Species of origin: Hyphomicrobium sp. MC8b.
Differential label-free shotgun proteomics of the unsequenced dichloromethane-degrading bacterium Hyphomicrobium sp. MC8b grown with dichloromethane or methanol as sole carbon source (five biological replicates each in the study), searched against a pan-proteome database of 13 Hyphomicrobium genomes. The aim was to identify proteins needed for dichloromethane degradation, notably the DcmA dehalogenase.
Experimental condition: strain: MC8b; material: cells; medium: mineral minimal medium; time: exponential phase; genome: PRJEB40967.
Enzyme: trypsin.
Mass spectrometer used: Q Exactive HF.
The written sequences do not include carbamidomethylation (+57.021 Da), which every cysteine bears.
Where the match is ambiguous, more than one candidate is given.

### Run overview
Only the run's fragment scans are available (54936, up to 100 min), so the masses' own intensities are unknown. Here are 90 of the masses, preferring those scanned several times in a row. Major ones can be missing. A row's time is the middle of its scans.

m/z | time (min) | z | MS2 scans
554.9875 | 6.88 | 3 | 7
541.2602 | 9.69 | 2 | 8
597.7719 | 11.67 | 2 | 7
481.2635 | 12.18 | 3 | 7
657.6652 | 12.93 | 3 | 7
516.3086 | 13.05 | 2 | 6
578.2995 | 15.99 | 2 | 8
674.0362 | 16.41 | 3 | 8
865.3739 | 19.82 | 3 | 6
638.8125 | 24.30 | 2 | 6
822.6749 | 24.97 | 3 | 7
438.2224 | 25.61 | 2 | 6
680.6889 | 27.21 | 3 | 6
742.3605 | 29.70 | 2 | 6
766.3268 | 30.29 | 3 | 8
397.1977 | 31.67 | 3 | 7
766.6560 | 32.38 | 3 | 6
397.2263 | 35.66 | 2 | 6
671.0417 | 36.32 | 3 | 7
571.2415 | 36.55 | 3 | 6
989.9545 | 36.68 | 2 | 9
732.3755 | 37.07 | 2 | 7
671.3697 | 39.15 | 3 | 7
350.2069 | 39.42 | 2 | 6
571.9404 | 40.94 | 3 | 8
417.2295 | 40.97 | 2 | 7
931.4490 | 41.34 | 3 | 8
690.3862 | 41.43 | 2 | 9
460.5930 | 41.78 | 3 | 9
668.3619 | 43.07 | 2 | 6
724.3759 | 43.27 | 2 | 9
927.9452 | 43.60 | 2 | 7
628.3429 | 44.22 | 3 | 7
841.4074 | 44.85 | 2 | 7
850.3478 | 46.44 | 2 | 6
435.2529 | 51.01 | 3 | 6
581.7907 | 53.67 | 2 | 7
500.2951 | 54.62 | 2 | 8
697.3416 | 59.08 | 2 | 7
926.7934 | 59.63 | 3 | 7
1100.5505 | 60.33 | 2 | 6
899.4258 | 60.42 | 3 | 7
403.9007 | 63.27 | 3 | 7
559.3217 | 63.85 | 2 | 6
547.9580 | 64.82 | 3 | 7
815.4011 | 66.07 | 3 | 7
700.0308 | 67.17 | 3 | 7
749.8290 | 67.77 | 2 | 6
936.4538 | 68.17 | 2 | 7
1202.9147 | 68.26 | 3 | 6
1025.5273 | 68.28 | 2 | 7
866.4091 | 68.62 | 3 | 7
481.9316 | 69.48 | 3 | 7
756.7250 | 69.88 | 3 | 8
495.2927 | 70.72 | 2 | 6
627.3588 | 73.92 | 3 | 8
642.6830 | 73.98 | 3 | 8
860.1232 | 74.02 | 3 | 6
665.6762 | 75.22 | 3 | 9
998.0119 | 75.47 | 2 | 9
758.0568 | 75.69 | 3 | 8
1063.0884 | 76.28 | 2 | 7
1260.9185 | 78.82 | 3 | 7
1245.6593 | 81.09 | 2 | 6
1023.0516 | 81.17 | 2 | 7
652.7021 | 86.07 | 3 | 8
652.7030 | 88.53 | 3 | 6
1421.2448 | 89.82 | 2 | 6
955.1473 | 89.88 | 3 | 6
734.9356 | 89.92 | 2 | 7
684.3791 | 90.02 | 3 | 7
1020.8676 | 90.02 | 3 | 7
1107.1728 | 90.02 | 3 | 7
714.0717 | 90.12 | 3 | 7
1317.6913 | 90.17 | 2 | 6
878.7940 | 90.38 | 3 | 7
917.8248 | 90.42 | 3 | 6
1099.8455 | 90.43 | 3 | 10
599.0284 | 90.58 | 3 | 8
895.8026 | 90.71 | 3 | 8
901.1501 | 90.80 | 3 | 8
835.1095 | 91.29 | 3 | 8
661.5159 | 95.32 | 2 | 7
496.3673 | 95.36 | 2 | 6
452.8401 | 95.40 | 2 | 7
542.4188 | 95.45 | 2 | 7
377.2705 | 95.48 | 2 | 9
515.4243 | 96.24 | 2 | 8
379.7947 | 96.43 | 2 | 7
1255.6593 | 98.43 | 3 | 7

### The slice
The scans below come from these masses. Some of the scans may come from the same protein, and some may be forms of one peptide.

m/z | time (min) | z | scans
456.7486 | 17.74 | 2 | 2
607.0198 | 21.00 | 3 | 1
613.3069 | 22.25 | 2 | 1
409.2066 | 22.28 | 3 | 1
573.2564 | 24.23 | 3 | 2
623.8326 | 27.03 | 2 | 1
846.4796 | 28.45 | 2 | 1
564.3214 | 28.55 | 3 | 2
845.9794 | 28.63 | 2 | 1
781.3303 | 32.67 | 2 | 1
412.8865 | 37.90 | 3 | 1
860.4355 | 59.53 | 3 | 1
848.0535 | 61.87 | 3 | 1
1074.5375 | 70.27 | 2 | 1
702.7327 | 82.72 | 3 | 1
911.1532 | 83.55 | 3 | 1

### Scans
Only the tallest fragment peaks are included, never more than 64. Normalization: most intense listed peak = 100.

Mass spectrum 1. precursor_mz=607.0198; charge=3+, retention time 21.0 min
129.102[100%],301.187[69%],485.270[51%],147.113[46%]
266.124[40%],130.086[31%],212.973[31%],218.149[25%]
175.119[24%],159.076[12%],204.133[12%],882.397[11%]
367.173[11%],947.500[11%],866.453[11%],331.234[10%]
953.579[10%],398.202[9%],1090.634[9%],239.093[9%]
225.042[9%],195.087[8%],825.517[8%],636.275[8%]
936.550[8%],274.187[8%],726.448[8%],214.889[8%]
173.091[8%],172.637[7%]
Possible peptides:
1) KSAELTVHQVLKPSPGK	0.99
Explained peaks:
y1-H2O+	129.102
y1-NH3+	130.086
y1+	147.113
internal-SA	159.076
y2+	204.133
y3+	301.187
b4-H2O+	398.202
y5+	485.270
y7+	726.448
y8+	825.517
y9-NH3+	936.550
y9+	953.579
y10+	1090.634
Likely also present: AGHTEASIDLAK (2+), giving y2+ 218.149, b3+ 266.124, y3+ 331.234, b4+ 367.173, b9+ 882.397, y9+ 947.500

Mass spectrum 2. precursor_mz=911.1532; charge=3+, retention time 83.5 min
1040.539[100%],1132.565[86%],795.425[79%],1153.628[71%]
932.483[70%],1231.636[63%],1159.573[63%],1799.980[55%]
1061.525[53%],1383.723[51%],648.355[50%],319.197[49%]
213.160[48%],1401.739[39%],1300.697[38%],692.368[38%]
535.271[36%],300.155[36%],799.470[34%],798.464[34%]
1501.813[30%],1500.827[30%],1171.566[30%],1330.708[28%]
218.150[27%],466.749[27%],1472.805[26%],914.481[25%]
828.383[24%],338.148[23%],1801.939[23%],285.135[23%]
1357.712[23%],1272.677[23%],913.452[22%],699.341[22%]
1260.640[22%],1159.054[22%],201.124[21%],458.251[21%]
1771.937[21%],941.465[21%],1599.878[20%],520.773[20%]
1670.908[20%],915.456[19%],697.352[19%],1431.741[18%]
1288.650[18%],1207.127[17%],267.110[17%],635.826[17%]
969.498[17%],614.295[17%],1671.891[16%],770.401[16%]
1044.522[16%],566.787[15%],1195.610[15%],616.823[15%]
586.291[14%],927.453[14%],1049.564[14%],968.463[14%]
Possible peptides:
1) IVQ(deam)GLQREDLFTVVAEHFLTDTAK	0.75
2) IVQGLQ(deam)REDLFTVVAEHFLTDTAK	0.20
Explained peaks for the first candidate:
y2-NH3+	201.124
b2+	213.160
y2+	218.150
internal-EH	267.110
internal-HF	285.135
internal-Q(deam)GL	300.155
y3+	319.197
internal-AEH	338.148
y8++	466.749
b9++	520.773
y5+	535.271
y10++	566.787
y6+	648.355
b12-H2O++	692.368
y7+	795.425
y8-H2O+	914.481
y8-NH3+	915.456
y8+	932.483
b9+	1040.539
y9+	1061.525
y10+	1132.565
b10+	1153.628
y21++	1195.610
b21++	1207.127
y11+	1231.636
b11+	1300.697
y12+	1330.708
b12-H2O+	1383.723
b12+	1401.739
y13+	1431.741
b14+	1599.878
b15+	1670.908

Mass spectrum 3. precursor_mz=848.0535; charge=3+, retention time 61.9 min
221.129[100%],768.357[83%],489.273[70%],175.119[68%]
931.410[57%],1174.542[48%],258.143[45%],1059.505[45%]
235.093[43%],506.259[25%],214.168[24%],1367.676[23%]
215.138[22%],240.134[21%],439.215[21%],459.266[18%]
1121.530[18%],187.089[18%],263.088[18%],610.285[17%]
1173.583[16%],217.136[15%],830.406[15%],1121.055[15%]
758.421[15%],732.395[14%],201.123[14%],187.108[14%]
Possible peptides:
1) TFKELMESTDWDKYGTGNYEK	0.90
Explained peaks:
a2+	221.129
y2-H2O+	258.143
y3+	439.215
b4+	506.259
y5+	610.285
y7+	768.357
y8+	931.410
y9+	1059.505
y10+	1174.542

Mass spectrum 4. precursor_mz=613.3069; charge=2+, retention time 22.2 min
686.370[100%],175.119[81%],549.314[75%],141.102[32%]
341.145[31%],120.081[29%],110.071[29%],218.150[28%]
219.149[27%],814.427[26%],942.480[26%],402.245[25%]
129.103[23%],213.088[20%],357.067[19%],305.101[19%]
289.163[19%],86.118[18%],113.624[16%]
Possible peptides:
1) APDQQHFLNR	0.99
Explained peaks:
immonium H	110.071
immonium F	120.081
a2+	141.102
y1+	175.119
internal-PD	213.088
y2+	289.163
internal-PDQ	341.145
y3+	402.245
y4+	549.314
y5+	686.370
y6+	814.427
y7+	942.480

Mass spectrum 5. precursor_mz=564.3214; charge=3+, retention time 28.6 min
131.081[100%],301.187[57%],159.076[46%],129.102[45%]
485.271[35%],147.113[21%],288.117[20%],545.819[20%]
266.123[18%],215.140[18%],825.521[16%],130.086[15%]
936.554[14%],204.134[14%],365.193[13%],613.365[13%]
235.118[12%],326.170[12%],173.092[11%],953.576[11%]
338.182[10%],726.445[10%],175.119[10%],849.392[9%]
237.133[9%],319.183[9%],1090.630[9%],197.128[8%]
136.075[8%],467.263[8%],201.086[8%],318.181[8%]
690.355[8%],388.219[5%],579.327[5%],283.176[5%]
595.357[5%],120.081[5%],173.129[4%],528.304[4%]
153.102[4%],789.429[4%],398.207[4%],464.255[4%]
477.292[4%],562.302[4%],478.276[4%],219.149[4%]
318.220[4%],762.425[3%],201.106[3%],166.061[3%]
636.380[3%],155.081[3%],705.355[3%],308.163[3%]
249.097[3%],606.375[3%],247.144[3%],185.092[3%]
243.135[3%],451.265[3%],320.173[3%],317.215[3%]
Against scan 1, the neutral mass is about 128.10 Da lighter. Shared peaks include that scan's y1+, y2+, y3+, y5+, y7+, y8+, y9+ and y10+.
Possible peptides:
1) SAELTVHQVLKPSPGK	0.99
Explained peaks:
y1-H2O+	129.102
y1-NH3+	130.086
a2+	131.081
y1+	147.113
internal-PG	155.081
b2+	159.076
internal-AE-CO	173.092
internal-PS	185.092
internal-LT-H2O	197.128
internal-AE	201.086
y2+	204.134
internal-LT	215.140
internal-VH	237.133
y5++	243.135
internal-HQ	266.123
y3-H2O+	283.176
b3+	288.117
y3+	301.187
internal-TVH-H2O	320.173
internal-TVH	338.182
internal-VHQ	365.193
y4+	388.219
internal-LTVH	451.265
y5-H2O+	467.263
y9++	477.292
internal-HQVL	478.276
y5+	485.271
y10++	545.819
y11++	595.357
y6+	613.365
y7+	726.445
y8+	825.521
y9-NH3+	936.554
y9+	953.576
y10+	1090.630

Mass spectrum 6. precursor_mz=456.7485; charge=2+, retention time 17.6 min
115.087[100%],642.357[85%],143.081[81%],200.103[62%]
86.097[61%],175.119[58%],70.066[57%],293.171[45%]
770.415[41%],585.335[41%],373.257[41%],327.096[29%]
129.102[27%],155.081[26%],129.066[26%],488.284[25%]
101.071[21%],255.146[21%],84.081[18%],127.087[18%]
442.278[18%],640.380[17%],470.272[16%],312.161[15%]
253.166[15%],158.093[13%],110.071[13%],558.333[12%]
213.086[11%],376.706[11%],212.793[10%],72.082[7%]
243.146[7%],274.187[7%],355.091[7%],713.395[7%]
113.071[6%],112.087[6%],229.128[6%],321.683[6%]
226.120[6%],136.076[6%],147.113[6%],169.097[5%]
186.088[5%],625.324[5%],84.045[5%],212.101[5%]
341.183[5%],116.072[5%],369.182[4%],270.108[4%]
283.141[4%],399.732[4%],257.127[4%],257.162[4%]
Possible peptides:
1) AAGAGPDVVR	0.99
Explained peaks:
immonium P	70.066
immonium V	72.082
internal-AG-CO	101.071
immonium R-NH3	112.087
a2+	115.087
internal-GP-CO	127.087
internal-AG	129.066
b2+	143.081
internal-GP	155.081
y1-NH3+	158.093
y1+	175.119
internal-GAG	186.088
b3+	200.103
internal-PD	213.086
internal-AGP	226.120
internal-AGAG	257.127
y2-NH3+	257.162
internal-GPD	270.108
y2+	274.187
internal-GAGP	283.141
y5++	293.171
y6++	321.683
y3+	373.257
y8-H2O++	376.706
y4-H2O+	470.272
y4+	488.284
y5+	585.335
y6-NH3+	625.324
y6+	642.357
y7+	713.395
y8+	770.415

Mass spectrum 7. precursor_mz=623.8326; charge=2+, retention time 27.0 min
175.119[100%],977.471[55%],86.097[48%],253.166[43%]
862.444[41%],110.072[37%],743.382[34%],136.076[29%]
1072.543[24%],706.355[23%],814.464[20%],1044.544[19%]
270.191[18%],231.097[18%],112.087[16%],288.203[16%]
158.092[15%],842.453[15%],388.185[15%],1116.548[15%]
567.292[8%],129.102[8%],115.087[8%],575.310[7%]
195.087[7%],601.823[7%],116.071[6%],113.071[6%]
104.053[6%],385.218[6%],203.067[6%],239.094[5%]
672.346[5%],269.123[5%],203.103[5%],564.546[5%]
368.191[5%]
Possible peptides:
1) IRDGVMAVSE(me)R	0.90
Explained peaks:
immonium L/I	86.097
immonium M	104.053
immonium R-NH3	112.087
y1-NH3+	158.092
y1+	175.119
internal-SE(me)-CO	203.103
internal-SE(me)	231.097
b2-NH3+	253.166
b2+	270.191
b3-NH3+	368.191
b3+	385.218
y3-NH3+	388.185
y10++	567.292
y5+	575.310
b6+	672.346
y6+	706.355
b7+	743.382
a8+	814.464
b8+	842.453
y8+	862.444
y9+	977.471
a10+	1044.544
b10+	1072.543
y10-NH3+	1116.548

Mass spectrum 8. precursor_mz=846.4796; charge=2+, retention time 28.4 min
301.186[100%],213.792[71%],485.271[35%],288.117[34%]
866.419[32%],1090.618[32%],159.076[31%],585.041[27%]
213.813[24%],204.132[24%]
Possible peptides:
1) SAELTVHQVLKPSPGK as its M+1 isotope	0.90
Explained peaks:
b2+	159.076
y2+	204.132
b3+	288.117
y3+	301.186
y5+	485.271
b8+	866.419
y10+	1090.618

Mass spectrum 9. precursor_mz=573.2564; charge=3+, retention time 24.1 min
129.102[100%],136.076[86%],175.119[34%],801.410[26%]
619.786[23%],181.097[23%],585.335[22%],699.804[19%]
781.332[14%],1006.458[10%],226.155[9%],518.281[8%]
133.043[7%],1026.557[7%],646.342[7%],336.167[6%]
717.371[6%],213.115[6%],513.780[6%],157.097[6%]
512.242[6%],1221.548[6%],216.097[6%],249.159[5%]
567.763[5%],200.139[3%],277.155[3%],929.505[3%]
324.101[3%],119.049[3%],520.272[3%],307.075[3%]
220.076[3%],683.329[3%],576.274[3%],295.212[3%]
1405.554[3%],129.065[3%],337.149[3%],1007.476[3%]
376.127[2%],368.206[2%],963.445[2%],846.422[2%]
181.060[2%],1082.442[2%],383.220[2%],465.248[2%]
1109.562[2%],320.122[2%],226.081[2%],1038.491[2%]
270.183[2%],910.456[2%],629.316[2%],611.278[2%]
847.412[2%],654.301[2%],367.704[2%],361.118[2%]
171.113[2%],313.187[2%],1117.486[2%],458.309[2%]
Possible peptides:
1) GVYCSQCEAQGFRR	0.99
Explained peaks:
a2+	129.102
immonium C(cam)	133.043
immonium Y	136.076
b2+	157.097
y1+	175.119
internal-SQ	216.097
internal-YC	324.101
internal-CEA	361.118
y6++	367.704
internal-CSQ	376.127
y8++	512.242
y4-NH3+	518.281
y9-NH3++	567.763
y9++	576.274
y10-NH3++	611.278
y10++	619.786
y5-NH3+	646.342
y11++	699.804
y6-NH3+	717.371
y12++	781.332
y7-NH3+	846.422
y8-NH3+	1006.458
y10-NH3+	1221.548

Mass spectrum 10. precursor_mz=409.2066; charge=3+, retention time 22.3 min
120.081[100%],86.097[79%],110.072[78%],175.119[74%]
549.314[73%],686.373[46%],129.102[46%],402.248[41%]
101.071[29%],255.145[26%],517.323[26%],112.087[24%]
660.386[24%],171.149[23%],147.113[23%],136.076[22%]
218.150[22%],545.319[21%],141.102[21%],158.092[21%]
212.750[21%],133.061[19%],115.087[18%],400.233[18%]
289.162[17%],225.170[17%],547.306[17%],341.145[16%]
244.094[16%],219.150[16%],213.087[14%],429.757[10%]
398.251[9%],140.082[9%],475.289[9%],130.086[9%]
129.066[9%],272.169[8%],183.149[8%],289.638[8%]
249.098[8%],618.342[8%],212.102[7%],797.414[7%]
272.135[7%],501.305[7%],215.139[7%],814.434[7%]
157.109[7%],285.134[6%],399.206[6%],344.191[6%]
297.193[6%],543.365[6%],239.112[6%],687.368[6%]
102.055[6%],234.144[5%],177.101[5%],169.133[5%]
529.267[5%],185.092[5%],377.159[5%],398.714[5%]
Same neutral mass as scan 4, at another charge and at about the same time. Shared peaks include that scan's y1+, y2+, y3+, y4+, y5+ and y6+.
Possible peptides:
1) APDQQHFLNR	0.99
Explained peaks:
immonium L/I	86.097
immonium Q	101.071
immonium H	110.072
immonium R-NH3	112.087
immonium F	120.081
a2+	141.102
y1-H2O+	157.109
y1-NH3+	158.092
y1+	175.119
internal-PD-CO	185.092
internal-PD	213.087
internal-DQ	244.094
y2-NH3+	272.135
internal-HF	285.134
y2+	289.162
internal-PDQ	341.145
y6-NH3++	399.206
y3+	402.248
y8++	529.267
y4+	549.314
y5+	686.373
y6+	814.434

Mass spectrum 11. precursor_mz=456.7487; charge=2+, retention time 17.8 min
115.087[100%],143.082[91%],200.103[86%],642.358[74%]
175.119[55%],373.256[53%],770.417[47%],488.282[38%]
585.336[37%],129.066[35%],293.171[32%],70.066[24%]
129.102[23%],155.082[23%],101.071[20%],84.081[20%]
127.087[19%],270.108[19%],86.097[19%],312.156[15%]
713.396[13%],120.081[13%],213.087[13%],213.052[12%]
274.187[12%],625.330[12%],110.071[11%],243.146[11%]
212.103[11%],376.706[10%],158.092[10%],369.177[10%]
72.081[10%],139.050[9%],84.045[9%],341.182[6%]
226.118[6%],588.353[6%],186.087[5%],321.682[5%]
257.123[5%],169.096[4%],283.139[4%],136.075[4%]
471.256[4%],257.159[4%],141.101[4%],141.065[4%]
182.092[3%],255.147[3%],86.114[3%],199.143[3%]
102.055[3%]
The same precursor as scan 6 and at about the same time. Shared peaks include that scan's y3+, y4+, y5+, y5++, y6+, y6++, y7+ and y8+.
Possible peptides:
1) AAGAGPDVVR	0.99
Explained peaks:
immonium P	70.066
immonium V	72.081
internal-AG-CO	101.071
a2+	115.087
internal-GP-CO	127.087
internal-AG	129.066
b2+	143.082
internal-GP	155.082
y1-NH3+	158.092
y1+	175.119
b3-H2O+	182.092
internal-GAG	186.087
internal-VV	199.143
b3+	200.103
internal-PD	213.087
internal-AGP	226.118
internal-AGAG	257.123
y2-NH3+	257.159
internal-GPD	270.108
y2+	274.187
internal-GAGP	283.139
y5++	293.171
internal-PDV	312.156
y6++	321.682
internal-GPDV	369.177
y3+	373.256
y8-H2O++	376.706
y4-NH3+	471.256
y4+	488.282
y5+	585.336
y6-NH3+	625.330
y6+	642.358
y7+	713.396
y8+	770.417

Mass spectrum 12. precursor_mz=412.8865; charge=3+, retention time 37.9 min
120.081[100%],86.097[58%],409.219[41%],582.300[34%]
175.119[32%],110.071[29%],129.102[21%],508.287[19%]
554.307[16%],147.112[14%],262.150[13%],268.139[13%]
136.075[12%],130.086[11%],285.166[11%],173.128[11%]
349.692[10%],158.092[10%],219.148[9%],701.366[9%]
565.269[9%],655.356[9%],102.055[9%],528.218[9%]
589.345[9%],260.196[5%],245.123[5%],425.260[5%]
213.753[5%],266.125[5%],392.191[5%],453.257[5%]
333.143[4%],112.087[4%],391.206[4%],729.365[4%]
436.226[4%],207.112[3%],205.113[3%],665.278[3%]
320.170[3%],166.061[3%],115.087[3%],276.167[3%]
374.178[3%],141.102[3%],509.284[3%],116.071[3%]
Possible peptides:
1) QRPAEFVFSR	0.99
Explained peaks:
immonium E	102.055
immonium R-NH3	112.087
immonium F	120.081
y1-NH3+	158.092
y1+	175.119
y3++	205.113
y2-NH3+	245.123
y2+	262.150
b2-NH3+	268.139
b2+	285.166
y3-H2O+	391.206
y3-NH3+	392.191
y3+	409.219
a4+	425.260
b4-NH3+	436.226
b4+	453.257
y4+	508.287
a5+	554.307
b5-NH3+	565.269
b5+	582.300
y5+	655.356
b6+	729.365

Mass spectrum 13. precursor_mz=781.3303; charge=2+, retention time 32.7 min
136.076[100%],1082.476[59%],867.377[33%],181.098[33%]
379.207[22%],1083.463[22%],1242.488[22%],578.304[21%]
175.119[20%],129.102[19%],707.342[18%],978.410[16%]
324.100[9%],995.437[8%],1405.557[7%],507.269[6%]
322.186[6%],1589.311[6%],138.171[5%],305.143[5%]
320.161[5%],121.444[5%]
Possible peptides:
1) GVYCSQCEAQGFR	0.99
Explained peaks:
a2+	129.102
immonium Y	136.076
y1+	175.119
b3+	320.161
y2+	322.186
internal-YC	324.100
y3+	379.207
y4+	507.269
y5+	578.304
y6+	707.342
y7+	867.377
y8-NH3+	978.410
y8+	995.437
y9+	1082.476
y10+	1242.488
y11+	1405.557

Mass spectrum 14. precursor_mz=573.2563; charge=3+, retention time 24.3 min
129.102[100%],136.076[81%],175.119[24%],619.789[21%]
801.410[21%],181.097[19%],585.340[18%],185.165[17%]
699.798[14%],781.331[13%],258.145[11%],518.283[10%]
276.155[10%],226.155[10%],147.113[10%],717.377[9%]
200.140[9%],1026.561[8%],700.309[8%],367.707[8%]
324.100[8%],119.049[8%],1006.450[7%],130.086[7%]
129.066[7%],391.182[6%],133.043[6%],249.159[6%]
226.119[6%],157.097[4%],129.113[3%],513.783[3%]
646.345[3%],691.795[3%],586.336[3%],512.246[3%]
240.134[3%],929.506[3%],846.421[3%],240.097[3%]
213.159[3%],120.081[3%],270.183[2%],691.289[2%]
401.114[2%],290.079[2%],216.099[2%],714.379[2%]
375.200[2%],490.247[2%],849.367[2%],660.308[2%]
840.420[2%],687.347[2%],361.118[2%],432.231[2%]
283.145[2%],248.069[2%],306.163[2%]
The same precursor as scan 9 and at about the same time. Recurring here: scan 9's b2+, y1+, y6++, y8++, y10++, y11++ and y12++.
Possible peptides:
1) GVYCSQCEAQGFRR	0.99
Explained peaks:
immonium F	120.081
a2+	129.102
immonium R	129.113
immonium C(cam)	133.043
immonium Y	136.076
b2+	157.097
y1+	175.119
internal-SQ	216.099
internal-CS	248.069
internal-CE	290.079
internal-YC	324.100
internal-CEA	361.118
y6++	367.707
y7++	432.231
y8++	512.246
y4-NH3+	518.283
y10++	619.789
y5-NH3+	646.345
y11-NH3++	691.289
y11-NH3++ isotope	691.795
y11++	699.798
y6-NH3+	717.377
y12++	781.331
y7-NH3+	846.421
y8-NH3+	1006.450

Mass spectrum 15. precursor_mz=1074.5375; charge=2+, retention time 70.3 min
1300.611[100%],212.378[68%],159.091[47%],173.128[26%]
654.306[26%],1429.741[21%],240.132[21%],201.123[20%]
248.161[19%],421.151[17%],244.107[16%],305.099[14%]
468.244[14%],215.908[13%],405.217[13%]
Possible peptides:
1) TVFGWQKPCYLLGEGYTK as its M+1 isotope	0.90
Explained peaks:
immonium W	159.091
a2+	173.128
b2+	201.123
internal-GW	244.107
y2+	248.161
b4+	405.217
internal-PCY	421.151
y4+	468.244
y6+	654.306
y11+	1300.611

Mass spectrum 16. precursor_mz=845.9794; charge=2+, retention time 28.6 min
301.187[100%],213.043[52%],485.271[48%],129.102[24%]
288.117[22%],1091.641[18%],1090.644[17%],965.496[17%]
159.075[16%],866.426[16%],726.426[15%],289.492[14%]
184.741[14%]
Same neutral mass as scan 5, in a different charge state and at about the same time. Recurring here: that scan's b2+, b3+, y3+, y5+ and y10+.
Possible peptides:
1) SAELTVHQVLKPSPGK	0.90
Explained peaks:
y1-H2O+	129.102
b2+	159.075
b3+	288.117
y3+	301.187
y5+	485.271
b8+	866.426
b9+	965.496
y10+	1090.644
y10+ isotope	1091.641

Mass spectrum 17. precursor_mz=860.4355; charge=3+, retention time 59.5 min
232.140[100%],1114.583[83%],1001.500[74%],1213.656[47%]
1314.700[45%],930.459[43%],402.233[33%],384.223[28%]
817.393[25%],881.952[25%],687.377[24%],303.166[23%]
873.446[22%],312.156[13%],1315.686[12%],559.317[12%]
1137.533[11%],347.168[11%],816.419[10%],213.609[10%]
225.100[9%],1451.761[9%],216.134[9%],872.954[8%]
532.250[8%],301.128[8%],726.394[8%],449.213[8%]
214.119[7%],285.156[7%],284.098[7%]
Possible peptides:
1) SSKVNWDPVDHTVLANEQVIDGR	0.99
Explained peaks:
internal-VN	214.119
internal-SK	216.134
y2+	232.140
b3-H2O+	285.156
internal-NW	301.128
b3+	303.166
internal-DPV	312.156
y3+	347.168
b4-H2O+	384.223
b4+	402.233
b8-NH3++	449.213
y5+	559.317
y6+	687.377
y7+	816.419
b7+	817.393
y16-H2O++	872.954
b16-H2O++	873.446
y16++	881.952
y8+	930.459
y9+	1001.500
y10+	1114.583
y11+	1213.656
y12+	1314.700
y13+	1451.761

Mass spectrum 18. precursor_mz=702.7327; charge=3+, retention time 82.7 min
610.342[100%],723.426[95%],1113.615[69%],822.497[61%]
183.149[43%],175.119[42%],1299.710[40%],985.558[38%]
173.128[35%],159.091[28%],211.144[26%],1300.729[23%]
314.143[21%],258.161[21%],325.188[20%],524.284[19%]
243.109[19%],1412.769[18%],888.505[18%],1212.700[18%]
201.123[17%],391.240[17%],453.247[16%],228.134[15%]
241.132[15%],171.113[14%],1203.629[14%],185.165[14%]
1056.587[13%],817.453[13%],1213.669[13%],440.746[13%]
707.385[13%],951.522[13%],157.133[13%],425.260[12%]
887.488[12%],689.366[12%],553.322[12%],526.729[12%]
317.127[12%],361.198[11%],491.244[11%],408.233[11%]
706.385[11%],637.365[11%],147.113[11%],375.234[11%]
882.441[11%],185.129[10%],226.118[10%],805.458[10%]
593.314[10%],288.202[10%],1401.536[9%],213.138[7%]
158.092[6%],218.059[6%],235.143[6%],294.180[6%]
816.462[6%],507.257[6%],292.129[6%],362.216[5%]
Possible peptides:
1) GIPLNQALSVGAYVIGQHLR	0.99
Explained peaks:
internal-AL-CO	157.133
y1-NH3+	158.092
b2+	171.113
internal-LS-CO	173.128
y1+	175.119
internal-IP-CO	183.149
internal-AL	185.129
internal-LS	201.123
internal-IP	211.144
y3++	213.138
internal-LN	228.134
internal-NQ	243.109
y2+	288.202
internal-GAY	292.129
internal-NQA	314.143
internal-PLN	325.188
y6++	362.216
y3-NH3+	408.233
y3+	425.260
internal-PLNQ	453.247
internal-PLNQA	524.284
y4+	553.322
y5-NH3+	593.314
y5+	610.342
internal-PLNQAL	637.365
y6+	723.426
y7-NH3+	805.458
y7+	822.497
y8+	985.558
y9+	1056.587
y10+	1113.615
y11+	1212.700
y12+	1299.710

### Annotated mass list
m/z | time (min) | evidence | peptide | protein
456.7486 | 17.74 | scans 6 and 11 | AAGAGPDVVR | O-acetylhomoserine sulfhydrylase (A0A1I7NCB2)
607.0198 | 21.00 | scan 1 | KSAELTVHQVLKPSPGK | Aminopeptidase N (A0A1I7NX12)
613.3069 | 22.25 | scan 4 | APDQQHFLNR | Hopanoid biosynthesis associated radical SAM protein HpnH (A0A1I7NKY4)
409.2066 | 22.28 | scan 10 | APDQQHFLNR | Hopanoid biosynthesis associated radical SAM protein HpnH (A0A1I7NKY4)
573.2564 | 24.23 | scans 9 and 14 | GVYCSQCEAQGFRR | Aminopeptidase N (A0A1I7NX12)
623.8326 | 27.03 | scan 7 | IRDGVMAVSE(me)R | Aminopeptidase N (A0A1I7NX12)
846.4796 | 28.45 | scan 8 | SAELTVHQVLKPSPGK as its M+1 isotope | Aminopeptidase N (A0A1I7NX12)
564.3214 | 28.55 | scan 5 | SAELTVHQVLKPSPGK | Aminopeptidase N (A0A1I7NX12)
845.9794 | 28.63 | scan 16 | SAELTVHQVLKPSPGK | Aminopeptidase N (A0A1I7NX12)
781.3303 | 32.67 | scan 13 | GVYCSQCEAQGFR | Aminopeptidase N (A0A1I7NX12)
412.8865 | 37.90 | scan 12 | QRPAEFVFSR | Hopanoid biosynthesis associated radical SAM protein HpnH (A0A1I7NKY4)
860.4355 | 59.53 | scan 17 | SSKVNWDPVDHTVLANEQVIDGR | -
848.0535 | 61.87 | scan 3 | TFKELMESTDWDKYGTGNYEK | Hopanoid biosynthesis associated radical SAM protein HpnH (A0A1I7NKY4)
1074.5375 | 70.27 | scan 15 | TVFGWQKPCYLLGEGYTK as its M+1 isotope | Hopanoid biosynthesis associated radical SAM protein HpnH (A0A1I7NKY4)
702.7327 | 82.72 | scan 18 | GIPLNQALSVGAYVIGQHLR | Hopanoid biosynthesis associated radical SAM protein HpnH (A0A1I7NKY4)
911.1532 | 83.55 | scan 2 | IVQ(deam)GLQREDLFTVVAEHFLTDTAK (site uncertain) | -

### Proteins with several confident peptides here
- Scans 1, 5, 7, 8, 9, 13, 14 and 16: 5 peptides of Aminopeptidase N (SAMN04488557_4191, A0A1I7NX12, Hyphomicrobium facile). These scans cover residues 122-135, 468-484 and 516-526 of its 884 residues.
- Scans 3, 4, 10, 12, 15 and 18: 5 peptides of Hopanoid biosynthesis associated radical SAM protein HpnH (SAMN04488557_2541, A0A1I7NKY4, Hyphomicrobium facile). These scans cover residues 2-21, 206-215, 264-302 and 350-359 of its 382 residues.